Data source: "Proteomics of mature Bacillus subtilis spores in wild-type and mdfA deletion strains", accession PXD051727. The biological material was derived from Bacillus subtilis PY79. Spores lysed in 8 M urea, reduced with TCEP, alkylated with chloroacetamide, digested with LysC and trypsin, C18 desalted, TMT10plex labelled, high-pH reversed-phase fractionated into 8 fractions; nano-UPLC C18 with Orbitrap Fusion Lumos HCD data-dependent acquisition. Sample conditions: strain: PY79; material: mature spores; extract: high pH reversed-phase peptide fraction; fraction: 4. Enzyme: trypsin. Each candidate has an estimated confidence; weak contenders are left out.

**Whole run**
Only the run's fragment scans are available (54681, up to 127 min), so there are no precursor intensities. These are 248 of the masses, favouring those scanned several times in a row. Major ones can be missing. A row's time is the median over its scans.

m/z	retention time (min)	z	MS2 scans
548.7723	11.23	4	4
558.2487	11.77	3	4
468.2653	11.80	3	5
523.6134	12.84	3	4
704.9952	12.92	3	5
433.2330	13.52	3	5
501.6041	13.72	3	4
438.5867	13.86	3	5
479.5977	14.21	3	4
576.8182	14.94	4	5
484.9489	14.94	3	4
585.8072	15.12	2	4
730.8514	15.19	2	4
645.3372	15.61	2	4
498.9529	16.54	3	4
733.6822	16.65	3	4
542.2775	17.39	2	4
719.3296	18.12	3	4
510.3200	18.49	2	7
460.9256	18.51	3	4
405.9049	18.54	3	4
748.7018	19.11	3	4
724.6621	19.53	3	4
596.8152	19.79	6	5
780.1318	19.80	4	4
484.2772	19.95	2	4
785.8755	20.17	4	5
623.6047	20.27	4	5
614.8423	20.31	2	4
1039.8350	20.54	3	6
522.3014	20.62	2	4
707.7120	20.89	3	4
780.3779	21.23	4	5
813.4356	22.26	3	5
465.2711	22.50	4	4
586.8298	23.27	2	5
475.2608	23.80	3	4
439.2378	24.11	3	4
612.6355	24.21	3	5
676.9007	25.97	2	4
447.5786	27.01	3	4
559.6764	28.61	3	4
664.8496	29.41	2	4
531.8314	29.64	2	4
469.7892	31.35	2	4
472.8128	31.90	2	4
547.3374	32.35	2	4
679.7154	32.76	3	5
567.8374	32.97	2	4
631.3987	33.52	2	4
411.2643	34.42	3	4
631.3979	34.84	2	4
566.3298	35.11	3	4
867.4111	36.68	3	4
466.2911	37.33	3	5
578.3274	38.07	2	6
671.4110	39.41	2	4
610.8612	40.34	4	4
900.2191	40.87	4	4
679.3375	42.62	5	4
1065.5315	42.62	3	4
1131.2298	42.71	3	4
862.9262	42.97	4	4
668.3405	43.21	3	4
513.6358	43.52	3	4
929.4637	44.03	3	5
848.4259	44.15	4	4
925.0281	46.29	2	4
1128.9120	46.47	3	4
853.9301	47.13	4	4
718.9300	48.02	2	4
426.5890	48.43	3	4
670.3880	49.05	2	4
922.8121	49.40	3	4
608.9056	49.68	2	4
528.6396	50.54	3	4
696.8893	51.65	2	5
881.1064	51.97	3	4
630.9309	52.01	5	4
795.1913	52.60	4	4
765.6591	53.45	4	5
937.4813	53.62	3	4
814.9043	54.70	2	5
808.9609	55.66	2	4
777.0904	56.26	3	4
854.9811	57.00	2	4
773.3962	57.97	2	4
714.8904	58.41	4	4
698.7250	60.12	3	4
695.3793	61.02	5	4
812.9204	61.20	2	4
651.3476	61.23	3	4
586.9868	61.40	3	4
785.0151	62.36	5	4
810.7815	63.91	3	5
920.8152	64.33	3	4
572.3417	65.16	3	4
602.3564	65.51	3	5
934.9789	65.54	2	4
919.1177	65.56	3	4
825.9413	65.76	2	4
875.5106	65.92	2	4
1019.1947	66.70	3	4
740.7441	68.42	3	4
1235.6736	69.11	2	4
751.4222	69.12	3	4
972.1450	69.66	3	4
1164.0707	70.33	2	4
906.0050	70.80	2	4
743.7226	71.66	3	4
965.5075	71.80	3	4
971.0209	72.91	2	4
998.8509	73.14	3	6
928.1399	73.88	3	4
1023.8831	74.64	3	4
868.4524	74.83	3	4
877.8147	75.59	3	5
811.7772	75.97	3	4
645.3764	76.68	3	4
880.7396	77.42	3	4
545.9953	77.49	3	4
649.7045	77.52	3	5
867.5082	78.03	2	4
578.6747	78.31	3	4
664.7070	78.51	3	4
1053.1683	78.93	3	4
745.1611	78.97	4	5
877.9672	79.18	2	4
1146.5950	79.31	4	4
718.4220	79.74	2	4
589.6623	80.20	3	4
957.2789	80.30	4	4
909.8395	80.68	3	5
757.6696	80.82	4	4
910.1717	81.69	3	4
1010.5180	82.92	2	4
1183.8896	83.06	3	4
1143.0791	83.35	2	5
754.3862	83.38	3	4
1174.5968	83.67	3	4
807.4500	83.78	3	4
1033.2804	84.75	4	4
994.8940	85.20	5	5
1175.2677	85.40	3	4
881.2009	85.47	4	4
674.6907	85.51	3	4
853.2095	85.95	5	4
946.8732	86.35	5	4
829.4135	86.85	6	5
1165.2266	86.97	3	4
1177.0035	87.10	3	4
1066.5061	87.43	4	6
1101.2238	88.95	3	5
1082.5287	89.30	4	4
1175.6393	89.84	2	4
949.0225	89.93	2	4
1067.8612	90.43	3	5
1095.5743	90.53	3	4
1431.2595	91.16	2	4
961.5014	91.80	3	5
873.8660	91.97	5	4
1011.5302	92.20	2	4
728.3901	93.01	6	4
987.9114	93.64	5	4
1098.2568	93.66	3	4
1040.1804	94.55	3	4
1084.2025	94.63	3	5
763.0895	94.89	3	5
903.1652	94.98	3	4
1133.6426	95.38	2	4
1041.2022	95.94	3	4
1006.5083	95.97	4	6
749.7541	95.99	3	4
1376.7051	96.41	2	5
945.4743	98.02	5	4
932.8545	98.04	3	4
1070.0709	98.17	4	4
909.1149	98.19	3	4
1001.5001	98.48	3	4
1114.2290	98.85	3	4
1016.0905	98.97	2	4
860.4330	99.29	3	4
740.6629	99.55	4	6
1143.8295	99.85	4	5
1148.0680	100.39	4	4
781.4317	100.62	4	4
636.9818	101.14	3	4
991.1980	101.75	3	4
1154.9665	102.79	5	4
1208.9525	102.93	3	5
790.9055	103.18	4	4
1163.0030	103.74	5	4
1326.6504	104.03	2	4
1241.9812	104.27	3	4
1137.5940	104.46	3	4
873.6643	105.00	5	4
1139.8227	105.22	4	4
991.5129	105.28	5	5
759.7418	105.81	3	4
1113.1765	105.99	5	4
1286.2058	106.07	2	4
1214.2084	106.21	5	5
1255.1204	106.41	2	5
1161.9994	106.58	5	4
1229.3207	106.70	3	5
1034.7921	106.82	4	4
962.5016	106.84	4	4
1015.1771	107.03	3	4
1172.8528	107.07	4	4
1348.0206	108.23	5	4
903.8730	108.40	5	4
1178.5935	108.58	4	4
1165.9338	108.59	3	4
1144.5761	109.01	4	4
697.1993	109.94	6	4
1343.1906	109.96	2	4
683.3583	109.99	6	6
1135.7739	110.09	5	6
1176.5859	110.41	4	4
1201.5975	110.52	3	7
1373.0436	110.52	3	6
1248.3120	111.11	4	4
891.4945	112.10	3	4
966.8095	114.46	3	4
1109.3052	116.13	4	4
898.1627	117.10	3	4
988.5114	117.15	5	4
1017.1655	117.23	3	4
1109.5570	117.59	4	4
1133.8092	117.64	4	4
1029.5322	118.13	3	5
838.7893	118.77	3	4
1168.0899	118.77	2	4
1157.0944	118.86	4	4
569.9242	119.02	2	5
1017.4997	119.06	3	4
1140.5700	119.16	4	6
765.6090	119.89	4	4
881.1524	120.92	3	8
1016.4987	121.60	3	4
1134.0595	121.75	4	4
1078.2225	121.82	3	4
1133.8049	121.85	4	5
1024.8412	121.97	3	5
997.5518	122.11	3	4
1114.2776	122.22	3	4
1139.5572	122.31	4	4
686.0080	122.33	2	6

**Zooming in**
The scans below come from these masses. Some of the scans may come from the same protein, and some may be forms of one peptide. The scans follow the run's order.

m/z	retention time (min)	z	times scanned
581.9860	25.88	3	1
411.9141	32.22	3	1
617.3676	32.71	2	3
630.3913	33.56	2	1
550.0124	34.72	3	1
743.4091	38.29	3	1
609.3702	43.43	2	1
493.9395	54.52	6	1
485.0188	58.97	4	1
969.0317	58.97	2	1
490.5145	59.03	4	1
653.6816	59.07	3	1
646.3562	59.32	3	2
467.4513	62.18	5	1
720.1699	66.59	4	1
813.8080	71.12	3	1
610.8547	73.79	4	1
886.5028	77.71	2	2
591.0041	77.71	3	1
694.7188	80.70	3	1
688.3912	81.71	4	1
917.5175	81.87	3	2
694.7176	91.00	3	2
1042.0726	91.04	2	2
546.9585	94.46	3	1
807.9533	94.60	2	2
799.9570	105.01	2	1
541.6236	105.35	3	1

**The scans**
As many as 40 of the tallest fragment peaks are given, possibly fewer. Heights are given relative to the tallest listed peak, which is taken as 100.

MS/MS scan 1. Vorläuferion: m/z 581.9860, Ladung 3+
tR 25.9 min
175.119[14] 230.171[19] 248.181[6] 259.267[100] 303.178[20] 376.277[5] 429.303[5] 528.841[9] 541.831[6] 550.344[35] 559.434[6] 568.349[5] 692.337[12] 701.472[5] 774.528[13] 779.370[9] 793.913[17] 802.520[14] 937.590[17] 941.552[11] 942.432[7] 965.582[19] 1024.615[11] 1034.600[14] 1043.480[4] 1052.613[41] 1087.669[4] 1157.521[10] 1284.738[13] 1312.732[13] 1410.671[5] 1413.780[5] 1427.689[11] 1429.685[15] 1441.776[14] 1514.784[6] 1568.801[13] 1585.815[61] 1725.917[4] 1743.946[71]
Call: (tmt)-K(tmt)NTYSPYEQR, high
Source protein: Uncharacterized protein YwcH (ywcH, P39606)
Ions assigned: 1743.946 [prec]; 1052.613 [b(5)]; 303.178 [y(2)]; 965.582 [b(4)]; 230.171 [whole tag]; 937.590 [a(4)]; 175.119 [y(1)]; 802.520 [b(3)]; 1441.776 [b(8)]; 1034.600 [b(5)-H2O]; 774.528 [a(3)]; 1312.732 [b(7)]; 1284.738 [a(7)]; 692.337 [y(5)]; 1024.615 [a(5)]; 1157.521 [y(9)]; 779.370 [y(6)]; 942.432 [y(7)]; 559.434 [a(1)]; 701.472 [b(2)]; 1413.780 [a(8)]; 1043.480 [y(8)]

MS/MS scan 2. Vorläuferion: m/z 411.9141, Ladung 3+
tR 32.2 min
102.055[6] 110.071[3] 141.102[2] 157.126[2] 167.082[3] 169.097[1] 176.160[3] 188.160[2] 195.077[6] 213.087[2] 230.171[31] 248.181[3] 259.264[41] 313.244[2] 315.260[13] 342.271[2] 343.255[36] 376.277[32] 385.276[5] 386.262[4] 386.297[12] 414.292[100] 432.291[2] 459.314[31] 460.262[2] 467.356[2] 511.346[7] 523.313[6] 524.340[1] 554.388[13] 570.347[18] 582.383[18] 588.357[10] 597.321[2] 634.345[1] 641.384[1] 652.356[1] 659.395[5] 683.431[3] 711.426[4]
Call: (tmt)-LAPAEM(ox)K(tmt), high
Source protein: Dihydrolipoyllysine-residue acetyltransferase component of pyruvate dehydrogenase complex (pdhC, P21883)
Ions assigned: 414.292 [b(2)]; 343.255 [b(1)]; 376.277 [y(1)]; 459.314 [y(2)-CH4SO]; 230.171 [whole tag]; 582.383 [b(4)]; 315.260 [a(1)]; 554.388 [a(4)]; 386.297 [a(2)]; 588.357 [y(3)-CH4SO]; 511.346 [b(3)]; 102.055 [imm. E]; 523.313 [y(2)]; 659.395 [y(4)-CH4SO]; 711.426 [b(5)]; 683.431 [a(5)]; 141.102 [internal AP-CO]; 169.097 [internal AP]; 634.345 [y(3)-H2O]; 652.356 [y(3)]

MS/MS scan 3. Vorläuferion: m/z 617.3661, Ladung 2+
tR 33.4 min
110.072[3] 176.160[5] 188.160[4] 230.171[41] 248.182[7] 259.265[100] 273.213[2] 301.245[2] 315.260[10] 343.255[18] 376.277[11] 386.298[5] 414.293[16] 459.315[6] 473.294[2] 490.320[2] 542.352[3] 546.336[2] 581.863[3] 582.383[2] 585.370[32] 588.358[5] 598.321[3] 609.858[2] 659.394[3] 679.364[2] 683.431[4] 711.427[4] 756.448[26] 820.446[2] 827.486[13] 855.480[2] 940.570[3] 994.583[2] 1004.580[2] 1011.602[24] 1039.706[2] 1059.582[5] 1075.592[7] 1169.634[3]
The same neutral mass as scan 2, in a different charge state. The peaks in common include that scan's b(1), b(2), b(4), b(5) and y(1).
Call: (tmt)-LAPAEM(ox)K(tmt), high
Source protein: Dihydrolipoyllysine-residue acetyltransferase component of pyruvate dehydrogenase complex (pdhC, P21883)
Ions assigned: 230.171 [whole tag]; 585.370 [prec-CH4SO^2+]; 756.448 [y(5)-CH4SO]; 343.255 [b(1)]; 414.293 [b(2)]; 827.486 [y(6)-CH4SO]; 376.277 [y(1)]; 315.260 [a(1)]; 459.315 [y(2)-CH4SO]; 386.298 [a(2)]; 588.358 [y(3)-CH4SO]; 711.427 [b(5)]; 683.431 [a(5)]; 659.394 [y(4)-CH4SO]; 820.446 [y(5)]; 582.383 [b(4)]

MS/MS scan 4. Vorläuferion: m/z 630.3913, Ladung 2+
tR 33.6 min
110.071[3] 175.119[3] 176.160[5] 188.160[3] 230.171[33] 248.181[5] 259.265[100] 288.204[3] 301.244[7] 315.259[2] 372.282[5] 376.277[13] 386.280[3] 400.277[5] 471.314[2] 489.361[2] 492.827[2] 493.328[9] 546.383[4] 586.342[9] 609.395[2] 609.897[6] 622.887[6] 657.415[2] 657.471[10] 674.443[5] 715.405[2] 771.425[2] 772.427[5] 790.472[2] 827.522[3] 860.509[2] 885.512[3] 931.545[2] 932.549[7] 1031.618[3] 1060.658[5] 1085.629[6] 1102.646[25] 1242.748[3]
Call: (tmt)-VAADQGIK(tmt), high
Source protein: Dihydrolipoyllysine-residue acetyltransferase component of pyruvate dehydrogenase complex (pdhC, P21883)
Ions assigned: 230.171 [whole tag]; 376.277 [y(1)]; 586.342 [b(4)]; 301.244 [a(1)]; 400.277 [b(2)]; 372.282 [a(2)]; 674.443 [y(4)]; 546.383 [y(3)]; 471.314 [b(3)]; 771.425 [b(6)]; 931.545 [y(7)]; 860.509 [y(6)]; 489.361 [y(2)]; 657.415 [y(4)-NH3]

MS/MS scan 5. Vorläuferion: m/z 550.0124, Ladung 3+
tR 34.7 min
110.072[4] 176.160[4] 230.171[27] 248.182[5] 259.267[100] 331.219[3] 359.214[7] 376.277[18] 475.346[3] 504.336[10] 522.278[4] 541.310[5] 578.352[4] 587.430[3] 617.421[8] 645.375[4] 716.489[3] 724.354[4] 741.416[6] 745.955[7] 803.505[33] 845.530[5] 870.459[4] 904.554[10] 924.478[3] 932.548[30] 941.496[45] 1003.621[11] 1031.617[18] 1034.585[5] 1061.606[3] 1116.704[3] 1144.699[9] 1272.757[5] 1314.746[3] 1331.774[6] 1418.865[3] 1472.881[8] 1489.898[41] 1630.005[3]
Call: (tmt)-K(tmt)TDEVIQK(tmt), high
Source protein: Dihydrolipoyllysine-residue acetyltransferase component of pyruvate dehydrogenase complex (pdhC, P21883)
Ions assigned: 803.505 [b(3)]; 932.548 [b(4)]; 230.171 [whole tag]; 1031.617 [b(5)]; 376.277 [y(1)]; 1003.621 [a(5)]; 904.554 [a(4)]; 504.336 [y(2)]; 1144.699 [b(6)]; 617.421 [y(3)]; 845.530 [y(5)]; 1272.757 [b(7)]; 1061.606 [y(7)]; 716.489 [y(4)]; 587.430 [b(1)]; 1116.704 [a(6)]

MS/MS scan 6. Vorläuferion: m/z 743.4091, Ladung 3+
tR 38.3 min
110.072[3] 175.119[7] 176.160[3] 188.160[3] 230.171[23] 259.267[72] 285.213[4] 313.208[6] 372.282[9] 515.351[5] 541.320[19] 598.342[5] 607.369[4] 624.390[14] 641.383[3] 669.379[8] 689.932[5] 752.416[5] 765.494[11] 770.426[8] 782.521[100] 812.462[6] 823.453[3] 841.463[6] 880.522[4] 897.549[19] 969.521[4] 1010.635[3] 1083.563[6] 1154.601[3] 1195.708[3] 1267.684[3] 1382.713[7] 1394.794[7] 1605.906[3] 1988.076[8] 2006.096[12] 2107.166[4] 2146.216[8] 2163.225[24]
Call: (tmt)-M(ox)IDGATAQNALN(deam)HIK(tmt)R, fairly high
Source protein: Dihydrolipoyllysine-residue acetyltransferase component of pyruvate dehydrogenase complex (pdhC, P21883)
Ions assigned: 782.521 [y(4)]; 230.171 [whole tag]; 541.320 [b(3)-CH4SO]; 897.549 [y(5)]; 765.494 [y(4)-NH3]; 669.379 [b(5)-CH4SO]; 770.426 [b(6)-CH4SO]; 1382.713 [b(12)-CH4SO]; 175.119 [y(1)]; 812.462 [y(13)^2+]; 1083.563 [b(9)-CH4SO]; 841.463 [b(7)-CH4SO]; 598.342 [b(4)-CH4SO]; 515.351 [y(2)-NH3]; 969.521 [b(8)-CH4SO]; 880.522 [y(5)-NH3]; 1154.601 [b(10)-CH4SO]; 110.072 [imm. H]; 1605.906 [y(13)-H2O]; 1010.635 [y(6)]; 1195.708 [y(8)]; 1267.684 [b(11)-CH4SO]

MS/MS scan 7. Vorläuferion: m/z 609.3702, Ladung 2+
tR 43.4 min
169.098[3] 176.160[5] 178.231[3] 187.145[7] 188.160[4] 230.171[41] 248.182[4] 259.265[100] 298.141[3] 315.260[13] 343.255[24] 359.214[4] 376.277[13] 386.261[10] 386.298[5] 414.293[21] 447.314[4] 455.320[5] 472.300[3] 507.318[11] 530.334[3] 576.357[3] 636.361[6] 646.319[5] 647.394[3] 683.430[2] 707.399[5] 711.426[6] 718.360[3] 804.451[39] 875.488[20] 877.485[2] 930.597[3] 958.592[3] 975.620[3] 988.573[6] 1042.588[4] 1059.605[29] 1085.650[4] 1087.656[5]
Against scan 3, the neutral mass is about 15.99 Da lighter. Shared peaks include that scan's b(1), b(2), b(5) and y(1). Shifted by that mass: scan 3's y(5) to 804.451.
Call: (tmt)-LAPAEMK(tmt), high
Source protein: Dihydrolipoyllysine-residue acetyltransferase component of pyruvate dehydrogenase complex (pdhC, P21883)
Ions assigned: 230.171 [whole tag]; 804.451 [y(5)]; 343.255 [b(1)]; 414.293 [b(2)]; 875.488 [y(6)]; 376.277 [y(1)]; 315.260 [a(1)]; 507.318 [y(2)]; 711.426 [b(5)]; 636.361 [y(3)]; 386.298 [a(2)]; 707.399 [y(4)]; 298.141 [internal PAE]; 683.430 [a(5)]

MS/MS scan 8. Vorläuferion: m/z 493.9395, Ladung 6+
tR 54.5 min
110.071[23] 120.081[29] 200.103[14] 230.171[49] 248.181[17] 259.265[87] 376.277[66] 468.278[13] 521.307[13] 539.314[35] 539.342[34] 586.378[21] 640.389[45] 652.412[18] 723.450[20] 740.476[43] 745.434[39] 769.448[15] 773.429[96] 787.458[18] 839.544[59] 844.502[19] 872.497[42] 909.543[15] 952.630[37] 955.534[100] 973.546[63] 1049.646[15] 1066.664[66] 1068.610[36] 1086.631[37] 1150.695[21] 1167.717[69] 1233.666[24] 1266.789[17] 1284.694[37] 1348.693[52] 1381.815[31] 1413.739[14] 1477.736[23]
Call: (tmt)-HTAPHVTLM(ox)DEVDVTNLVAHRK(tmt) with an M+1 precursor, high
Source protein: Dihydrolipoyllysine-residue acetyltransferase component of pyruvate dehydrogenase complex (pdhC, P21883)
Ions assigned: 955.534 [b(7)-H2O]; 773.429 [b(5)]; 1167.717 [y(8)]; 376.277 [y(1)]; 1066.664 [y(7)]; 973.546 [b(7)]; 839.544 [y(5)]; 1348.693 [b(10)]; 230.171 [whole tag]; 740.476 [y(4)]; 872.497 [b(6)]; 745.434 [a(5)]; 952.630 [y(6)]; 1086.631 [b(8)]; 1284.694 [b(10)-CH4SO]; 1068.610 [b(8)-H2O]; 539.314 [b(3)]; 1381.815 [y(10)]; 1233.666 [b(9)]; 1477.736 [b(11)]; 110.071 [imm. H]; 1150.695 [y(8)-NH3]; 723.450 [y(4)-NH3]; 844.502 [a(6)]; 652.412 [y(3)-NH3]; 1266.789 [y(9)]; 1049.646 [y(7)-NH3]; 1413.739 [b(11)-CH4SO]; 468.278 [b(2)]; 521.307 [b(3)-H2O]

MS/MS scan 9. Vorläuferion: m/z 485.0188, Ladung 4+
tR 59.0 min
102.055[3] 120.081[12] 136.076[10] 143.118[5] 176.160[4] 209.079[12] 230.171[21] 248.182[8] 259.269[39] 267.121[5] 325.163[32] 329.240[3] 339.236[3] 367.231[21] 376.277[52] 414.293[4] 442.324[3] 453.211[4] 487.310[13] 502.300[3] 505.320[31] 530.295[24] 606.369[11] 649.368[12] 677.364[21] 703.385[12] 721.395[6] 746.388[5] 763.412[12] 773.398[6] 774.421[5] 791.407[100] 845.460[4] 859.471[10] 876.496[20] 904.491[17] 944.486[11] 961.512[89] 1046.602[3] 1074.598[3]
Call: (tmt)-HYFNIGIAADTEK(tmt), high
Source protein: Dihydrolipoyllysine-residue acetyltransferase component of pyruvate dehydrogenase complex (pdhC, P21883)
Ions assigned: 791.407 [b(4)]; 961.512 [b(6)]; 376.277 [y(1)]; 505.320 [y(2)]; 530.295 [b(2)]; 230.171 [whole tag]; 677.364 [b(3)]; 367.231 [b(1)]; 876.496 [a(5)]; 904.491 [b(5)]; 487.310 [y(2)-H2O]; 649.368 [a(3)]; 120.081 [imm. F]; 703.385 [y(4)-H2O]; 763.412 [a(4)]; 944.486 [b(6)-NH3]; 606.369 [y(3)]; 136.076 [imm. Y]; 721.395 [y(4)]; 773.398 [b(4)-H2O]; 774.421 [y(5)-H2O]; 845.460 [y(6)-H2O]; 102.055 [imm. E]; 502.300 [a(2)]; 1074.598 [b(7)]; 339.236 [a(1)]; 1046.602 [a(7)]

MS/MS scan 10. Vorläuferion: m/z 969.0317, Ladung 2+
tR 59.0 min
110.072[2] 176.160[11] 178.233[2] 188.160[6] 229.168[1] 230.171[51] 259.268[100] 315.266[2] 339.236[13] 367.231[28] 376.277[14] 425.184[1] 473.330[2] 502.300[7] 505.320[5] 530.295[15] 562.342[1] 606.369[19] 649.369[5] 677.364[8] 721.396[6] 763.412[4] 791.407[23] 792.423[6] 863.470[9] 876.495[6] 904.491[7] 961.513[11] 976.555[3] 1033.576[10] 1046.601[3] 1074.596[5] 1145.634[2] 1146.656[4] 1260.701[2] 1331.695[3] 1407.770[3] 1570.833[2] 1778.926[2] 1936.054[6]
The same neutral mass as scan 9, in a different charge state and at about the same time. The peaks in common include scan 9's b(4), b(5), b(6), b(7), y(1), y(2), y(3) and y(4).
Call: (tmt)-HYFNIGIAADTEK(tmt), high
Source protein: Dihydrolipoyllysine-residue acetyltransferase component of pyruvate dehydrogenase complex (pdhC, P21883)
Ions assigned: 230.171 [whole tag]; 367.231 [b(1)]; 791.407 [b(4)]; 606.369 [y(3)]; 530.295 [b(2)]; 376.277 [y(1)]; 339.236 [a(1)]; 961.513 [b(6)]; 1033.576 [y(8)]; 863.470 [y(6)]; 677.364 [b(3)]; 502.300 [a(2)]; 904.491 [b(5)]; 876.495 [a(5)]; 721.396 [y(4)]; 505.320 [y(2)]; 1074.596 [b(7)]; 649.369 [a(3)]; 1146.656 [y(9)]; 763.412 [a(4)]; 1046.601 [a(7)]; 976.555 [y(7)]; 1407.770 [y(11)]; 1331.695 [b(10)]; 110.072 [imm. H]; 1145.634 [b(8)]; 1260.701 [y(10)]; 1570.833 [y(12)]; 425.184 [internal YFN]

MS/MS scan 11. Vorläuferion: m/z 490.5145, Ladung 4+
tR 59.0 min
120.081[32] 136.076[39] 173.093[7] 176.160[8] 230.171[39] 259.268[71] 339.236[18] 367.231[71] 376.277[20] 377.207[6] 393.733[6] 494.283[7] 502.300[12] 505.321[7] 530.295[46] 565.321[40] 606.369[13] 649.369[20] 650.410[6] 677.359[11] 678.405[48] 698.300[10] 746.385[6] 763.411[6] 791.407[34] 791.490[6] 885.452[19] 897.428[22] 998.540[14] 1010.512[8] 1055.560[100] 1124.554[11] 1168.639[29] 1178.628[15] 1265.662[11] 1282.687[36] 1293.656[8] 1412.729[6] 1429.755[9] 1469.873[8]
Against scan 10, the neutral mass is about 21.98 Da heavier. Recurring here: scan 10's b(1), b(2), b(3), b(4), y(1), y(2) and y(3). Shifted by that mass: that scan's y(6) to 885.452, y(7) to 998.540, y(8) to 1055.560, y(9) to 1168.639, y(10) to 1282.687.
Call: (tmt)-HYFNIGIAADTEK(tmt) and a sodium ion in place of a proton (+21.982 Da), position not fixed by the fragments, fairly high
Source protein: Dihydrolipoyllysine-residue acetyltransferase component of pyruvate dehydrogenase complex (pdhC, P21883)
Ions assigned: 1055.560 [y(8)]; 367.231 [b(1)]; 530.295 [b(2)]; 136.076 [imm. Y]; 230.171 [whole tag]; 1282.687 [y(10)]; 791.407 [b(4)]; 120.081 [imm. F]; 1168.639 [y(9)]; 376.277 [y(1)]; 649.369 [a(3)]; 885.452 [y(6)]; 339.236 [a(1)]; 998.540 [y(7)]; 606.369 [y(3)]; 502.300 [a(2)]; 1265.662 [y(10)-NH3]; 677.359 [b(3)]; 1429.755 [y(11)]; 505.321 [y(2)]; 763.411 [a(4)]; 1412.729 [y(11)-NH3]

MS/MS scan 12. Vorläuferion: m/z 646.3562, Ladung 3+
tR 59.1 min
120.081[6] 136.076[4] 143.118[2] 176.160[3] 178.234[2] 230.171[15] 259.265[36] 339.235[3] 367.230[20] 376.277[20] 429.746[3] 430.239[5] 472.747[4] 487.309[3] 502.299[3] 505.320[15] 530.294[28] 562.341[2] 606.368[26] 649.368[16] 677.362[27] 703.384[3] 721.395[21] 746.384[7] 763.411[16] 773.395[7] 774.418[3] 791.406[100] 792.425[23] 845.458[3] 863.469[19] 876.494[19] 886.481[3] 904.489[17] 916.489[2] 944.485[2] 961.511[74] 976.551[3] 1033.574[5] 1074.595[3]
The same neutral mass as scan 9, in a different charge state and at about the same time. Shared peaks include scan 9's b(4), b(5), b(6), b(7), y(1), y(2), y(3) and y(4).
Call: (tmt)-HYFNIGIAADTEK(tmt), high
Source protein: Dihydrolipoyllysine-residue acetyltransferase component of pyruvate dehydrogenase complex (pdhC, P21883)
Ions assigned: 791.406 [b(4)]; 961.511 [b(6)]; 530.294 [b(2)]; 677.362 [b(3)]; 606.368 [y(3)]; 792.425 [y(5)]; 721.395 [y(4)]; 376.277 [y(1)]; 367.230 [b(1)]; 876.494 [a(5)]; 863.469 [y(6)]; 904.489 [b(5)]; 649.368 [a(3)]; 763.411 [a(4)]; 230.171 [whole tag]; 505.320 [y(2)]; 773.395 [b(4)-H2O]; 120.081 [imm. F]; 1033.574 [y(8)]; 472.747 [b(6)-NH3^2+]; 136.076 [imm. Y]; 703.384 [y(4)-H2O]; 845.458 [y(6)-H2O]; 502.299 [a(2)]; 976.551 [y(7)]; 339.235 [a(1)]; 487.309 [y(2)-H2O]; 1074.595 [b(7)]; 886.481 [b(5)-H2O]; 774.418 [y(5)-H2O]; 944.485 [b(6)-NH3]

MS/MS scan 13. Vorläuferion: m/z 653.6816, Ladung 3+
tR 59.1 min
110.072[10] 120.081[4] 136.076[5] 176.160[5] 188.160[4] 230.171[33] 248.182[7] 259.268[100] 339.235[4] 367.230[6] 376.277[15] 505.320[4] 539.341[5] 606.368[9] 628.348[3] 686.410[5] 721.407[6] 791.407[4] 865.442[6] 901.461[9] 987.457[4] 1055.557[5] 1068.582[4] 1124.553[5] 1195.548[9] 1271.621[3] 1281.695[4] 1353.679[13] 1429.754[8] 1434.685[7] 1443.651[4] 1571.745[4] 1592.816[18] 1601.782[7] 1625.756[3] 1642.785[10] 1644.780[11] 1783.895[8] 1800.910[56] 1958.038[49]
The same neutral mass as scan 11, at another charge and at about the same time. Shared peaks include that scan's b(1), b(4), y(1), y(2), y(3), y(8) and y(11).
Call: (tmt)-HYFNIGIAADTEK(tmt) plus a sodium ion in place of a proton (+21.982 Da), site not determined, fairly high
Source protein: Dihydrolipoyllysine-residue acetyltransferase component of pyruvate dehydrogenase complex (pdhC, P21883)
Ions assigned: 230.171 [whole tag]; 1592.816 [y(12)]; 376.277 [y(1)]; 1353.679 [b(10)]; 110.072 [imm. H]; 606.368 [y(3)]; 1429.754 [y(11)]; 367.230 [b(1)]; 1055.557 [y(8)]; 136.076 [imm. Y]; 120.081 [imm. F]; 791.407 [b(4)]; 505.320 [y(2)]; 339.235 [a(1)]

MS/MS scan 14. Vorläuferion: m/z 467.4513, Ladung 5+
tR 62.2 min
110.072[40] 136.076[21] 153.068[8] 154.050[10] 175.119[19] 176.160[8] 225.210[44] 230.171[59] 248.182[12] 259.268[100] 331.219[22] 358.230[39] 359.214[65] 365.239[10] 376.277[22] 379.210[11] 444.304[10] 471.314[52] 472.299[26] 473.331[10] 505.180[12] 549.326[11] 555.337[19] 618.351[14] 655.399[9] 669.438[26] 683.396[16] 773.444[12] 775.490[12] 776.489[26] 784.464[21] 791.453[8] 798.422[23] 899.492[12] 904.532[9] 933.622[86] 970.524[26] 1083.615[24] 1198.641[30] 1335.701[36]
Call: (tmt)-ELTM(ox)YLHDLADDK(tmt)HR with an M+2 precursor, high
Source protein: Uncharacterized protein YwcH (ywcH, P39606)
Ions assigned: 359.214 [b(1)]; 230.171 [whole tag]; 110.072 [imm. H]; 1335.701 [y(9)]; 1198.641 [y(8)]; 472.299 [b(2)]; 669.438 [y(3)]; 970.524 [y(6)]; 1083.615 [y(7)]; 331.219 [a(1)]; 136.076 [imm. Y]; 784.464 [y(4)]; 555.337 [b(3)-H2O]; 175.119 [y(1)]; 899.492 [y(5)]; 444.304 [a(2)]

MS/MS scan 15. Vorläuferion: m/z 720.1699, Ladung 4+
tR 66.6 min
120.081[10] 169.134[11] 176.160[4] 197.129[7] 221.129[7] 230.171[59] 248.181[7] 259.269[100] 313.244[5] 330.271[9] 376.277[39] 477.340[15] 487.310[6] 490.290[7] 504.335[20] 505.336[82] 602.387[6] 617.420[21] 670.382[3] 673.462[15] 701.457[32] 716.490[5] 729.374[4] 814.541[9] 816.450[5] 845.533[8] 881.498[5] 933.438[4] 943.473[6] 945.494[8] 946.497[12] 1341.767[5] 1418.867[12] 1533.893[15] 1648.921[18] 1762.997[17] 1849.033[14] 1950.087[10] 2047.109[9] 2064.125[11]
Against scan 5, this peptide measures about 1229.64 Da heavier. The peaks in common include scan 5's y(1), y(2), y(3), y(4) and y(5).
Call: K(tmt)FPVLNTSIDDK(tmt)TDEVIQK(tmt), medium; or (tmt)-KFPVLNTSIDDK(tmt)TDEVIQK(tmt), very low
Positional isomers that this scan does not fully resolve.
Source protein: Dihydrolipoyllysine-residue acetyltransferase component of pyruvate dehydrogenase complex (pdhC, P21883)
Ions assigned, assuming the first: 505.336 [b(2)]; 230.171 [whole tag]; 376.277 [y(1)]; 701.457 [b(4)]; 617.420 [y(3)]; 504.335 [y(2)]; 1648.921 [y(10)]; 673.462 [a(4)]; 1533.893 [y(9)]; 477.340 [a(2)]; 1849.033 [y(12)]; 1418.867 [y(8)]; 2064.125 [y(14)]; 169.134 [internal PV-CO]; 1950.087 [y(13)]; 120.081 [imm. F]; 814.541 [b(5)]; 2047.109 [y(14)-NH3]; 330.271 [a(1)]; 845.533 [y(5)]; 197.129 [internal PV]; 602.387 [b(3)]; 487.310 [y(2)-NH3]; 716.490 [y(4)]; 816.450 [y(10)-NH3^2+]; 881.498 [y(11)^2+]

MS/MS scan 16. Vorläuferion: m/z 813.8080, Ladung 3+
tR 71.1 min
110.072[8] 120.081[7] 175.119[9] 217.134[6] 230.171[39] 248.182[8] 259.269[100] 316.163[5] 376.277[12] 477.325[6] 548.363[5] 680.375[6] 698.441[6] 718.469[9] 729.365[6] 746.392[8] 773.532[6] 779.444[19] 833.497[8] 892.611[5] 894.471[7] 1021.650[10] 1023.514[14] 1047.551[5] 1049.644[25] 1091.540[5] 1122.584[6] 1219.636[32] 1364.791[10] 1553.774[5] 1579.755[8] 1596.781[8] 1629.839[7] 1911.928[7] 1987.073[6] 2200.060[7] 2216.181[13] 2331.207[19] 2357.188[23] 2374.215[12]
Call: (tmt)-K(tmt)SVFEISDEIN(deam)GLATK(tmt), fairly high; or (tmt)-K(tmt)SVFEISDEINGLATK(tmt) with an M+1 precursor, very low
Either deamidation, or the instrument picked a heavier isotope.
Source protein: Dihydrolipoyllysine-residue acetyltransferase component of pyruvate dehydrogenase complex (pdhC, P21883)
Ions assigned, assuming the first: 230.171 [whole tag]; 1049.644 [b(5)]; 376.277 [y(1)]; 1021.650 [a(5)]; 1364.791 [b(8)]; 718.469 [y(5)]; 833.497 [y(6)]; 120.081 [imm. F]; 477.325 [y(2)]; 773.532 [b(3)]; 548.363 [y(3)]

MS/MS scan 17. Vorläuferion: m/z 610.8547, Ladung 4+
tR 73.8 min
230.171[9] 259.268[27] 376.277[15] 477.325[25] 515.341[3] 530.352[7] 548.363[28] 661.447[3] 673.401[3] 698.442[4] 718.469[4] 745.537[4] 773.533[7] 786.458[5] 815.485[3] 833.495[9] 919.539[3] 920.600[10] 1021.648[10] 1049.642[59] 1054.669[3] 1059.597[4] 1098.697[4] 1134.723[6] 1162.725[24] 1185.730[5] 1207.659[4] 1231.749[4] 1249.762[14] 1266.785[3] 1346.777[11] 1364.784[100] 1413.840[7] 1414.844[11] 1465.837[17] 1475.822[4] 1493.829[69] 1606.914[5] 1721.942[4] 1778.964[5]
Call: (tmt)-K(tmt)SVFEISDEIN(deam)GLATK(tmt) with an M+1 precursor, fairly high
Source protein: Dihydrolipoyllysine-residue acetyltransferase component of pyruvate dehydrogenase complex (pdhC, P21883)
Ions assigned: 1364.784 [b(8)]; 1493.829 [b(9)]; 1049.642 [b(5)]; 548.363 [y(3)]; 477.325 [y(2)]; 1162.725 [b(6)]; 1465.837 [a(9)]; 376.277 [y(1)]; 1249.762 [b(7)]; 1346.777 [b(8)-H2O]; 920.600 [b(4)]; 1021.648 [a(5)]; 230.171 [whole tag]; 833.495 [y(6)]; 773.533 [b(3)]; 530.352 [y(3)-H2O]; 1606.914 [b(10)]; 1778.964 [b(12)]; 745.537 [a(3)]; 1231.749 [b(7)-H2O]; 1475.822 [b(9)-H2O]; 718.469 [y(5)]; 1721.942 [b(11)]; 815.485 [y(6)-H2O]; 661.447 [y(4)]

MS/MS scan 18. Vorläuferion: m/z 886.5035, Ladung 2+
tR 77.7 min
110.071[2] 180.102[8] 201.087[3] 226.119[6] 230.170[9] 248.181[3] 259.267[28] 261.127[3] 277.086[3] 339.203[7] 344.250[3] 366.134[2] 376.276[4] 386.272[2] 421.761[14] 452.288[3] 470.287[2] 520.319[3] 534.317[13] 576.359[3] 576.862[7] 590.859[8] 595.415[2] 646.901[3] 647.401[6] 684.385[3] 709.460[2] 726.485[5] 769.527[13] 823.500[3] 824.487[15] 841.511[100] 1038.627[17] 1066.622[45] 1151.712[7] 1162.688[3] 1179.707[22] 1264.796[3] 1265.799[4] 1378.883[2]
Call: (tmt)-RLLNDPQLILM(ox)EA with an M+1 precursor, high
Source protein: Dihydrolipoyllysine-residue acetyltransferase component of pyruvate dehydrogenase complex (pdhC, P21883)
Ions assigned: 841.511 [b(5)]; 1066.622 [b(7)]; 1179.707 [b(8)]; 1038.627 [a(7)]; 824.487 [b(5)-NH3]; 230.170 [whole tag]; 1151.712 [a(8)]; 339.203 [internal PQL]; 226.119 [internal PQ]; 647.401 [b(9)^2+ isotope]; 726.485 [b(4)]; 823.500 [b(5)-H2O]; 201.087 [y(2)-H2O]; 277.086 [internal M(ox)E]; 452.288 [internal PQLI]; 646.901 [b(9)^2+]; 261.127 [internal LM(ox)]; 1162.688 [b(8)-NH3]; 709.460 [b(4)-NH3]; 595.415 [b(3)-NH3]; 386.272 [b(1)]; 366.134 [y(3)]

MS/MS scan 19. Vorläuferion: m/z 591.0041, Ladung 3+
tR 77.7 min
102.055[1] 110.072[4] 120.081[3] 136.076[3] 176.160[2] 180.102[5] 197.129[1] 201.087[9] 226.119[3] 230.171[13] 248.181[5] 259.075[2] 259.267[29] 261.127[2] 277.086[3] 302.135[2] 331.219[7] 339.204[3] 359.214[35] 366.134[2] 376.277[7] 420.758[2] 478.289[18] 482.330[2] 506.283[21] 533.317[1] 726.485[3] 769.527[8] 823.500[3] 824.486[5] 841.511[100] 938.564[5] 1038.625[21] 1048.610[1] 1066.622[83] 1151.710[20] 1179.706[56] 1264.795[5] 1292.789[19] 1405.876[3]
Call: (tmt)-RLLNDPQLILM(ox)EA, high
Source protein: Dihydrolipoyllysine-residue acetyltransferase component of pyruvate dehydrogenase complex (pdhC, P21883)
Ions assigned: 841.511 [b(5)]; 1066.622 [b(7)]; 1179.706 [b(8)]; 1038.625 [a(7)]; 1151.710 [a(8)]; 1292.789 [b(9)]; 230.171 [whole tag]; 201.087 [y(2)-H2O]; 938.564 [b(6)]; 1264.795 [a(9)]; 824.486 [b(5)-NH3]; 226.119 [internal PQ]; 726.485 [b(4)]; 277.086 [internal M(ox)E]; 339.204 [internal PQL]; 823.500 [b(5)-H2O]; 1405.876 [b(10)]; 366.134 [y(3)]; 302.135 [y(3)-CH4SO]; 259.075 [internal M(ox)E-H2O]; 261.127 [internal LM(ox)]; 482.330 [b(2)-NH3]; 1048.610 [b(7)-H2O]; 102.055 [imm. E]

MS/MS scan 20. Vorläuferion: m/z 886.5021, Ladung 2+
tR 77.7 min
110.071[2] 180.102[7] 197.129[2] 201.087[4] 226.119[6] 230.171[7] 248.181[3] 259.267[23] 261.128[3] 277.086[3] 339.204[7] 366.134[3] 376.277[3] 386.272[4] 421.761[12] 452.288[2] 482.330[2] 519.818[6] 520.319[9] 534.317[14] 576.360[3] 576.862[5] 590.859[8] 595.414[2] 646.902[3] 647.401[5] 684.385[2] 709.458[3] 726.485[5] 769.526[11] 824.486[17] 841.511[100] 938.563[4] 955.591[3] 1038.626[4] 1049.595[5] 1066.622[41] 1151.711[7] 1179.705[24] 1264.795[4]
Call: (tmt)-RLLNDPQLILM(ox)EA with an M+1 precursor, high
Source protein: Dihydrolipoyllysine-residue acetyltransferase component of pyruvate dehydrogenase complex (pdhC, P21883)
Ions assigned: 841.511 [b(5)]; 1066.622 [b(7)]; 1179.705 [b(8)]; 824.486 [b(5)-NH3]; 1151.711 [a(8)]; 339.204 [internal PQL]; 230.171 [whole tag]; 226.119 [internal PQ]; 647.401 [b(9)^2+ isotope]; 726.485 [b(4)]; 1049.595 [b(7)-NH3]; 938.563 [b(6)]; 1038.626 [a(7)]; 386.272 [b(1)]; 201.087 [y(2)-H2O]; 646.902 [b(9)^2+]; 709.458 [b(4)-NH3]; 277.086 [internal M(ox)E]; 366.134 [y(3)]; 261.128 [internal LM(ox)]; 452.288 [internal PQLI]; 595.414 [b(3)-NH3]; 482.330 [b(2)-NH3]

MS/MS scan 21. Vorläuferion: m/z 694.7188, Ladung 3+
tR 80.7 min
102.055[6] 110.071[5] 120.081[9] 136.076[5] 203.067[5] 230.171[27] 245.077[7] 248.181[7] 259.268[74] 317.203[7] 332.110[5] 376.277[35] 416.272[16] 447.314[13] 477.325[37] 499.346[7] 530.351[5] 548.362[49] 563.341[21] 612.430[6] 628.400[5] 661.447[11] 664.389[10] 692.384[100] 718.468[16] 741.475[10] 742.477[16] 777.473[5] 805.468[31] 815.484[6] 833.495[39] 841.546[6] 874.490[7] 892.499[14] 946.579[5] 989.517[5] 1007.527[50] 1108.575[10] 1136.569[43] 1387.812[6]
Relative to scan 16, the neutral mass is about 357.27 Da lighter. The peaks in common include scan 16's y(1), y(2), y(3), y(5) and y(6). Moved by the same mass: that scan's b(3) to 416.272 (b(2) here), b(5) to 692.384 (b(4) here), b(8) to 1007.527 (b(7) here).
Call: (tmt)-SVFEISDEIN(deam)GLATK(tmt), high
Source protein: Dihydrolipoyllysine-residue acetyltransferase component of pyruvate dehydrogenase complex (pdhC, P21883)
Ions assigned: 692.384 [b(4)]; 1007.527 [b(7)]; 548.362 [y(3)]; 1136.569 [b(8)]; 833.495 [y(6)]; 477.325 [y(2)]; 376.277 [y(1)]; 805.468 [b(5)]; 230.171 [whole tag]; 563.341 [b(3)]; 416.272 [b(2)]; 718.468 [y(5)]; 892.499 [b(6)]; 661.447 [y(4)]; 1108.575 [a(8)]; 664.389 [a(4)]; 120.081 [imm. F]; 874.490 [b(6)-H2O]; 245.077 [internal DE]; 317.203 [b(1)]; 102.055 [imm. E]; 815.484 [y(6)-H2O]; 946.579 [y(7)]; 777.473 [a(5)]; 989.517 [b(7)-H2O]; 203.067 [internal SD]; 530.351 [y(3)-H2O]; 332.110 [internal SDE]

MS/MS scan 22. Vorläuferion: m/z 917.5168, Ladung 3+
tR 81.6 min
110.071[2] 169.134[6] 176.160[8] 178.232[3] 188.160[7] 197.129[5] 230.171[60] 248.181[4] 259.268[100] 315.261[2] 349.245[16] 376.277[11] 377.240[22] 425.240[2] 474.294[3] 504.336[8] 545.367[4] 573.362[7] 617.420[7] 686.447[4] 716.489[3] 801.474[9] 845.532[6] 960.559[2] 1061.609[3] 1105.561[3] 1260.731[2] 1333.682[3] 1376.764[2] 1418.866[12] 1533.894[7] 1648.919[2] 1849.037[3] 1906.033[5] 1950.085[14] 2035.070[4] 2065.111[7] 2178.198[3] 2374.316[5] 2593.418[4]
Against scan 5, the neutral mass is about 1102.51 Da heavier. The peaks in common include scan 5's y(1), y(2), y(3), y(4), y(5) and y(7). Shifted by that mass: scan 5's b(3) to 1906.033 (b(13) here), b(4) to 2035.070 (b(14) here).
Call: (tmt)-FPVLN(deam)TSIDDK(tmt)TDEVIQK(tmt), high
Source protein: Dihydrolipoyllysine-residue acetyltransferase component of pyruvate dehydrogenase complex (pdhC, P21883)
Ions assigned: 230.171 [whole tag]; 377.240 [b(1)]; 349.245 [a(1)]; 1950.085 [y(13)]; 1418.866 [y(8)]; 376.277 [y(1)]; 801.474 [b(5)]; 504.336 [y(2)]; 573.362 [b(3)]; 617.420 [y(3)]; 1533.894 [y(9)]; 2065.111 [y(14)]; 169.134 [internal PV-CO]; 845.532 [y(5)]; 2374.316 [y(17)]; 197.129 [internal PV]; 1906.033 [b(13)]; 686.447 [b(4)]; 545.367 [a(3)]; 2035.070 [b(14)]; 2178.198 [y(15)]; 474.294 [b(2)]; 716.489 [y(4)]; 1849.037 [y(12)]; 1061.609 [y(7)]; 960.559 [y(6)]; 425.240 [internal PVLN(deam)]; 1648.919 [y(10)]

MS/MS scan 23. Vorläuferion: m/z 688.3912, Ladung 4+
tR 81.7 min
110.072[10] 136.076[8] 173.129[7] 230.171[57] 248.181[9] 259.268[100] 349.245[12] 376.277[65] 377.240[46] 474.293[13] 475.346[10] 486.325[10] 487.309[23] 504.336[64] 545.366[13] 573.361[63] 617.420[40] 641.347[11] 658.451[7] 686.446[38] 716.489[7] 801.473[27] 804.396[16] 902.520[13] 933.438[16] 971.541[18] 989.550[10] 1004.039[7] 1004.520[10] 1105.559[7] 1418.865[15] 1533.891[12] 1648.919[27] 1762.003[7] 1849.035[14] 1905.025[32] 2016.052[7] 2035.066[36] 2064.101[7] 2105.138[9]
The same neutral mass as scan 22, at another charge and at about the same time. The peaks in common include that scan's y(1), y(2), y(3), y(4), y(8), y(9), y(10) and y(12).
Call: (tmt)-FPVLN(deam)TSIDDK(tmt)TDEVIQK(tmt), high
Source protein: Dihydrolipoyllysine-residue acetyltransferase component of pyruvate dehydrogenase complex (pdhC, P21883)
Ions assigned: 376.277 [y(1)]; 504.336 [y(2)]; 573.361 [b(3)]; 230.171 [whole tag]; 377.240 [b(1)]; 617.420 [y(3)]; 686.446 [b(4)]; 2035.066 [b(14)]; 801.473 [b(5)]; 1648.919 [y(10)]; 487.309 [y(2)-NH3]; 971.541 [b(7)-H2O]; 1418.865 [y(8)]; 1849.035 [y(12)]; 545.366 [a(3)]; 902.520 [b(6)]; 474.293 [b(2)]; 349.245 [a(1)]; 1533.891 [y(9)]; 486.325 [y(2)-H2O]; 989.550 [b(7)]; 658.451 [a(4)]; 1762.003 [y(11)]; 716.489 [y(4)]

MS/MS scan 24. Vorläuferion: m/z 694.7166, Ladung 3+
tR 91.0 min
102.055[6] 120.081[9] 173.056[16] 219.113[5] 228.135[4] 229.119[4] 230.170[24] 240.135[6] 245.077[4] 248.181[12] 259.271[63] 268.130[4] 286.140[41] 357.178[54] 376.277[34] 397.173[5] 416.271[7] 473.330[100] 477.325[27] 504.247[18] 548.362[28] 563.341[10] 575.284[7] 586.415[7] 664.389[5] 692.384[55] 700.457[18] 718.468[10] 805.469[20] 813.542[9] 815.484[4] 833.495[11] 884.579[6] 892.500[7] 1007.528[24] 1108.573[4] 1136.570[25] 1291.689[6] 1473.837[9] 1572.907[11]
The same precursor as scan 21, but 10 min later. The peaks in common include that scan's b(6), b(7), b(8), y(1), y(2), y(3), y(5) and y(6).
Call: (tmt)-SVFEISDEIN(deam)GLATK(tmt), high
Source protein: Dihydrolipoyllysine-residue acetyltransferase component of pyruvate dehydrogenase complex (pdhC, P21883)
Ions assigned: 692.384 [b(4)]; 357.178 [internal N(deam)GLA]; 286.140 [internal IN(deam)G]; 376.277 [y(1)]; 548.362 [y(3)]; 477.325 [y(2)]; 1136.570 [b(8)]; 1007.528 [b(7)]; 230.170 [whole tag]; 805.469 [b(5)]; 700.457 [y(5)-H2O]; 173.056 [internal N(deam)G]; 833.495 [y(6)]; 718.468 [y(5)]; 563.341 [b(3)]; 120.081 [imm. F]; 892.500 [b(6)]; 416.271 [b(2)]; 102.055 [imm. E]; 664.389 [a(4)]; 815.484 [y(6)-H2O]; 245.077 [internal DE]; 1108.573 [a(8)]; 229.119 [internal IN(deam)]

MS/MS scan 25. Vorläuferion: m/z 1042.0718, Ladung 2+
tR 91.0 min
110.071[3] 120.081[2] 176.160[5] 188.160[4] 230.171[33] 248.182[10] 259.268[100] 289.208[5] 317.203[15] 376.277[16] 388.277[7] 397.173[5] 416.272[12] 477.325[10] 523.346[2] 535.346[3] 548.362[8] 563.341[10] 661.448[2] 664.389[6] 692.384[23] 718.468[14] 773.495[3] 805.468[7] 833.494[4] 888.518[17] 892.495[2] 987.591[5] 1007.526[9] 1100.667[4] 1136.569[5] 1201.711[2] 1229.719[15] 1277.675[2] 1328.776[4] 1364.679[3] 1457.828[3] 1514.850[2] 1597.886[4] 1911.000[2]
Call: (tmt)-SVFEISDEIN(deam)GLATK(tmt) with an M+1 precursor, fairly high
Source protein: Dihydrolipoyllysine-residue acetyltransferase component of pyruvate dehydrogenase complex (pdhC, P21883)
Ions assigned: 230.171 [whole tag]; 692.384 [b(4)]; 376.277 [y(1)]; 317.203 [b(1)]; 718.468 [y(5)]; 416.272 [b(2)]; 563.341 [b(3)]; 477.325 [y(2)]; 1007.526 [b(7)]; 548.362 [y(3)]; 388.277 [a(2)]; 805.468 [b(5)]; 664.389 [a(4)]; 1136.569 [b(8)]; 289.208 [a(1)]; 833.494 [y(6)]; 535.346 [a(3)]; 1364.679 [b(10)]; 120.081 [imm. F]; 892.495 [b(6)]; 661.448 [y(4)]; 1277.675 [y(10)]

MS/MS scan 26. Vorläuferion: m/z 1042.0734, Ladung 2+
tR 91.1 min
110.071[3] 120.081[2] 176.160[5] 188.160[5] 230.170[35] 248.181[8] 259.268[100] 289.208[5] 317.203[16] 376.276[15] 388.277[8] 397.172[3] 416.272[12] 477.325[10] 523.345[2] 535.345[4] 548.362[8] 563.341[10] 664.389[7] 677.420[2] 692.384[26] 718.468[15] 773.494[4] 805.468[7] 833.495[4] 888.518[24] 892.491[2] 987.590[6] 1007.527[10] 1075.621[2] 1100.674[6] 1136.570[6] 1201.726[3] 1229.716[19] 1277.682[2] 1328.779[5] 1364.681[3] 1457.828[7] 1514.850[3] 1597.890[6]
Call: (tmt)-SVFEISDEIN(deam)GLATK(tmt) with an M+1 precursor, fairly high
Source protein: Dihydrolipoyllysine-residue acetyltransferase component of pyruvate dehydrogenase complex (pdhC, P21883)
Ions assigned: 230.170 [whole tag]; 692.384 [b(4)]; 317.203 [b(1)]; 718.468 [y(5)]; 376.276 [y(1)]; 416.272 [b(2)]; 563.341 [b(3)]; 477.325 [y(2)]; 1007.527 [b(7)]; 548.362 [y(3)]; 388.277 [a(2)]; 664.389 [a(4)]; 805.468 [b(5)]; 1136.570 [b(8)]; 289.208 [a(1)]; 833.495 [y(6)]; 535.345 [a(3)]; 1364.681 [b(10)]; 120.081 [imm. F]; 1277.682 [y(10)]; 1075.621 [y(8)]

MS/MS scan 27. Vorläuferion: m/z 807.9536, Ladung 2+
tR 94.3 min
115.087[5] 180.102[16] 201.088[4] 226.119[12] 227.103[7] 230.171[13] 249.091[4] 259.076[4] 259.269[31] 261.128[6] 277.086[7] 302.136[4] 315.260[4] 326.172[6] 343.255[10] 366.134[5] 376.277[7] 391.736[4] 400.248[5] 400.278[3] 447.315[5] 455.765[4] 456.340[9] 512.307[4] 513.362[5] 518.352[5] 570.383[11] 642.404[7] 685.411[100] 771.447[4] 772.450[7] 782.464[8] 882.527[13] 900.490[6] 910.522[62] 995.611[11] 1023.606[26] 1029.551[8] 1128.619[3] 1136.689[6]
Against scan 19, the neutral mass is about 156.10 Da lighter. Recurring here: that scan's y(3). Shifted by that mass: that scan's b(4) to 570.383 (b(3) here), b(5) to 685.411 (b(4) here), b(6) to 782.464 (b(5) here), b(7) to 910.522 (b(6) here), b(8) to 1023.606 (b(7) here).
Call: (tmt)-LLNDPQLILM(ox)EA, high
Source protein: Dihydrolipoyllysine-residue acetyltransferase component of pyruvate dehydrogenase complex (pdhC, P21883)
Ions assigned: 685.411 [b(4)]; 910.522 [b(6)]; 1023.606 [b(7)]; 230.171 [whole tag]; 882.527 [a(6)]; 226.119 [internal PQ]; 570.383 [b(3)]; 995.611 [a(7)]; 343.255 [b(1)]; 456.340 [b(2)]; 782.464 [b(5)]; 277.086 [internal M(ox)E]; 261.128 [internal LM(ox)]; 1136.689 [b(8)]; 366.134 [y(3)]; 249.091 [internal M(ox)E-CO]; 201.088 [y(2)-H2O]; 302.136 [y(3)-CH4SO]; 259.076 [internal M(ox)E-H2O]; 315.260 [a(1)]
Further peaks fit a co-eluting peptide: (tmt)-AVLEEEQVPEVLSTFAAK(tmt) (3+), giving 376.277 [y(1)]; 400.278 [b(2)]; 447.315 [y(2)]; 513.362 [b(3)]; 518.352 [y(3)]; 642.404 [b(4)]; 771.447 [b(5)]; 900.490 [b(6)]

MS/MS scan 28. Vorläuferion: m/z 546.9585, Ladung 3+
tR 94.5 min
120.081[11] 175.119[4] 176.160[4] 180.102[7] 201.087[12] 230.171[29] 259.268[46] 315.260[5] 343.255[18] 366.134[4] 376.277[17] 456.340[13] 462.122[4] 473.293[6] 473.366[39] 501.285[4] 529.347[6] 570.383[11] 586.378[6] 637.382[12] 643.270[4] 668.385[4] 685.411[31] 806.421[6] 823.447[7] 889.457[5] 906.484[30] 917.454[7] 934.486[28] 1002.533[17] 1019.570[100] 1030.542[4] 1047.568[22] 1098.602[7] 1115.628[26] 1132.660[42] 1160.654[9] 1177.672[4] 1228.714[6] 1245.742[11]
Compared with scan 27, this peptide measures about 23.96 Da heavier. Shared peaks include that scan's b(1), b(2), b(3) and y(3). Moved by the same mass: that scan's b(5) to 806.421, b(6) to 934.486, b(7) to 1047.568, b(8) to 1160.654.
Call: (tmt)-LLNDPQLILM(ox)EA, carrying an aluminium ion in place of three protons (+23.958 Da) at an undetermined site, fairly high
Source protein: Dihydrolipoyllysine-residue acetyltransferase component of pyruvate dehydrogenase complex (pdhC, P21883)
Ions assigned: 1019.570 [a(7)]; 1132.660 [a(8)]; 906.484 [a(6)]; 230.171 [whole tag]; 934.486 [b(6)]; 1047.568 [b(7)]; 343.255 [b(1)]; 456.340 [b(2)]; 201.087 [y(2)-H2O]; 570.383 [b(3)]; 1160.654 [b(8)]; 917.454 [b(6)-NH3]; 806.421 [b(5)]; 315.260 [a(1)]; 366.134 [y(3)]; 1030.542 [b(7)-NH3]

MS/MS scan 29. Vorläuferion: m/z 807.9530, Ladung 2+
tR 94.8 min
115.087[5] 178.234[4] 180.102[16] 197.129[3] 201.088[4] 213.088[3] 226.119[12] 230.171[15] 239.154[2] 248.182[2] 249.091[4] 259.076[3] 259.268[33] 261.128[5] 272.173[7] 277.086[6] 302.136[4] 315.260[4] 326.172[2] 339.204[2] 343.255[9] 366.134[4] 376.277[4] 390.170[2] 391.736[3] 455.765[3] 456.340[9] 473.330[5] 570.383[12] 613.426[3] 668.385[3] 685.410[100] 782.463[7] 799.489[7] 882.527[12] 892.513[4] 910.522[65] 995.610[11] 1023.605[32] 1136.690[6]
The same precursor as scan 27. The peaks in common include scan 27's b(2), b(3), b(4), b(5), b(6), b(7), b(8) and y(3).
Call: (tmt)-LLNDPQLILM(ox)EA, high
Source protein: Dihydrolipoyllysine-residue acetyltransferase component of pyruvate dehydrogenase complex (pdhC, P21883)
Ions assigned: 685.410 [b(4)]; 910.522 [b(6)]; 1023.605 [b(7)]; 230.171 [whole tag]; 882.527 [a(6)]; 226.119 [internal PQ]; 570.383 [b(3)]; 995.610 [a(7)]; 456.340 [b(2)]; 343.255 [b(1)]; 782.463 [b(5)]; 1136.690 [b(8)]; 277.086 [internal M(ox)E]; 261.128 [internal LM(ox)]; 249.091 [internal M(ox)E-CO]; 366.134 [y(3)]; 315.260 [a(1)]; 892.513 [b(6)-H2O]; 201.088 [y(2)-H2O]; 302.136 [y(3)-CH4SO]; 668.385 [b(4)-NH3]; 213.088 [internal DP]; 259.076 [internal M(ox)E-H2O]; 390.170 [internal LM(ox)E]; 339.204 [internal PQL]

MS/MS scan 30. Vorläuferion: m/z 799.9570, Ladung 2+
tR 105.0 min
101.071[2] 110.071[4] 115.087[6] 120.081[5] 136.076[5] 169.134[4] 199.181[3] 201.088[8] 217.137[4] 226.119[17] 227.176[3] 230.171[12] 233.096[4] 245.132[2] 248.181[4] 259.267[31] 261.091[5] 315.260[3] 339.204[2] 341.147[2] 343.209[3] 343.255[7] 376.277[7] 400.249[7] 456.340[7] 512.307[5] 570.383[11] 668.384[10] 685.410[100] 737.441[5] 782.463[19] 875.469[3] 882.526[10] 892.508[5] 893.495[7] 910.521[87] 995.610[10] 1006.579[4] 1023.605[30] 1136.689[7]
Against scan 29, the neutral mass is about 15.99 Da lighter. Recurring here: scan 29's b(1), b(2), b(3), b(4), b(5), b(6), b(7) and b(8).
Call: (tmt)-LLNDPQLILMEA, high
Source protein: Dihydrolipoyllysine-residue acetyltransferase component of pyruvate dehydrogenase complex (pdhC, P21883)
Ions assigned: 685.410 [b(4)]; 910.521 [b(6)]; 1023.605 [b(7)]; 782.463 [b(5)]; 226.119 [internal PQ]; 230.171 [whole tag]; 570.383 [b(3)]; 882.526 [a(6)]; 668.384 [b(4)-NH3]; 995.610 [a(7)]; 201.088 [y(2)-H2O]; 893.495 [b(6)-NH3]; 343.255 [b(1)]; 456.340 [b(2)]; 1136.689 [b(8)]; 892.508 [b(6)-H2O]; 261.091 [internal ME]; 217.137 [internal LM-CO]; 1006.579 [b(7)-NH3]; 233.096 [internal ME-CO]; 199.181 [internal LI-CO]; 315.260 [a(1)]; 227.176 [internal LI]; 101.071 [imm. Q]; 339.204 [internal PQL]; 341.147 [internal DPQ]; 245.132 [internal LM]

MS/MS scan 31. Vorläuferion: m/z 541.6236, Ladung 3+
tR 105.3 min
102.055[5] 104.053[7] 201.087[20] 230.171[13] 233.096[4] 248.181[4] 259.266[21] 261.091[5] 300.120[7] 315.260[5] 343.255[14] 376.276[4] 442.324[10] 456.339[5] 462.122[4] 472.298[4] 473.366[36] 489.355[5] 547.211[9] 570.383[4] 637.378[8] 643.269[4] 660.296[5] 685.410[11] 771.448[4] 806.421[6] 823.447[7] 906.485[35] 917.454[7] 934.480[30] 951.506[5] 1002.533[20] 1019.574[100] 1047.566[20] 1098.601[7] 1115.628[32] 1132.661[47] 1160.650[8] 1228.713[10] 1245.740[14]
Relative to scan 28, this peptide measures about 16.00 Da lighter. Recurring here: scan 28's b(1), b(2), b(3), b(5), b(6), b(7) and b(8).
Call: (tmt)-LLNDPQLILMEA and an aluminium ion in place of three protons (+23.958 Da), position not fixed by the fragments, fairly high
Source protein: Dihydrolipoyllysine-residue acetyltransferase component of pyruvate dehydrogenase complex (pdhC, P21883)
Ions assigned: 1019.574 [a(7)]; 1132.661 [a(8)]; 906.485 [a(6)]; 934.480 [b(6)]; 201.087 [y(2)-H2O]; 1047.566 [b(7)]; 343.255 [b(1)]; 230.171 [whole tag]; 1160.650 [b(8)]; 917.454 [b(6)-NH3]; 104.053 [imm. M]; 806.421 [b(5)]; 456.339 [b(2)]; 315.260 [a(1)]; 102.055 [imm. E]; 570.383 [b(3)]

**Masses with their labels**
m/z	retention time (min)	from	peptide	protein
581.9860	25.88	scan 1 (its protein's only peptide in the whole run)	(tmt)-K(tmt)NTYSPYEQR	ywcH (rests on one peptide)
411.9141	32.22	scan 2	(tmt)-LAPAEM(ox)K(tmt)	pdhC
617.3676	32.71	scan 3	(tmt)-LAPAEM(ox)K(tmt)	pdhC
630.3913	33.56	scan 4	(tmt)-VAADQGIK(tmt)	pdhC
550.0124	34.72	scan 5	(tmt)-K(tmt)TDEVIQK(tmt)	pdhC
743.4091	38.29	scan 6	(tmt)-M(ox)IDGATAQNALN(deam)HIK(tmt)R	pdhC
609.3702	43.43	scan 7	(tmt)-LAPAEMK(tmt)	pdhC
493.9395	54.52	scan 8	(tmt)-HTAPHVTLM(ox)DEVDVTNLVAHRK(tmt) with an M+1 precursor	pdhC
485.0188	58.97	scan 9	(tmt)-HYFNIGIAADTEK(tmt)	pdhC
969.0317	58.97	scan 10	(tmt)-HYFNIGIAADTEK(tmt)	pdhC
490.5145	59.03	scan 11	(tmt)-HYFNIGIAADTEK(tmt) + a sodium ion in place of a proton (+21.982 Da) (site open)	pdhC
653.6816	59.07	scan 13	(tmt)-HYFNIGIAADTEK(tmt) with a sodium ion in place of a proton (+21.982 Da); the site is not settled	pdhC
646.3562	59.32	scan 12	(tmt)-HYFNIGIAADTEK(tmt)	pdhC
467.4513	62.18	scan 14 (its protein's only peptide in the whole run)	(tmt)-ELTM(ox)YLHDLADDK(tmt)HR with an M+2 precursor	ywcH (rests on one peptide)
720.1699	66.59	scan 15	K(tmt)FPVLNTSIDDK(tmt)TDEVIQK(tmt) (site uncertain)	pdhC
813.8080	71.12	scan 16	(tmt)-K(tmt)SVFEISDEIN(deam)GLATK(tmt)	pdhC
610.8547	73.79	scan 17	(tmt)-K(tmt)SVFEISDEIN(deam)GLATK(tmt) with an M+1 precursor	pdhC
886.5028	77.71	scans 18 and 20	(tmt)-RLLNDPQLILM(ox)EA with an M+1 precursor	pdhC
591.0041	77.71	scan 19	(tmt)-RLLNDPQLILM(ox)EA	pdhC
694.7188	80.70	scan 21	(tmt)-SVFEISDEIN(deam)GLATK(tmt)	pdhC
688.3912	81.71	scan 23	(tmt)-FPVLN(deam)TSIDDK(tmt)TDEVIQK(tmt)	pdhC
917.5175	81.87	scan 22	(tmt)-FPVLN(deam)TSIDDK(tmt)TDEVIQK(tmt)	pdhC
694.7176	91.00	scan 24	(tmt)-SVFEISDEIN(deam)GLATK(tmt)	pdhC
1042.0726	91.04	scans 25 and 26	(tmt)-SVFEISDEIN(deam)GLATK(tmt) with an M+1 precursor	pdhC
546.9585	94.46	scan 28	(tmt)-LLNDPQLILM(ox)EA and an aluminium ion in place of three protons (+23.958 Da), position not fixed by the fragments	pdhC
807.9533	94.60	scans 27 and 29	(tmt)-LLNDPQLILM(ox)EA	pdhC
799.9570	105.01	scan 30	(tmt)-LLNDPQLILMEA	pdhC
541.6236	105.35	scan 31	(tmt)-LLNDPQLILMEA and an aluminium ion in place of three protons (+23.958 Da), position not fixed by the fragments	pdhC

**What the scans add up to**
- Scans 1 and 14: 2 peptides of Uncharacterized protein YwcH (ywcH, P39606). These scans cover residues 137-151 and 266-275 of its 333 residues.
- Scans 2, 3, 4, 5, 6, 7, 8, 9, 10, 11, 12, 13, 15, 16, 17, 18, 19, 20, 21, 22, 23, 24, 25, 26, 27, 28, 29, 30 and 31: 12 peptides of Dihydrolipoyllysine-residue acetyltransferase component of pyruvate dehydrogenase complex (pdhC, P21883). These scans cover residues 233-254, 259-266, 283-314, 327-342, 348-354 and 415-442 of its 442 residues.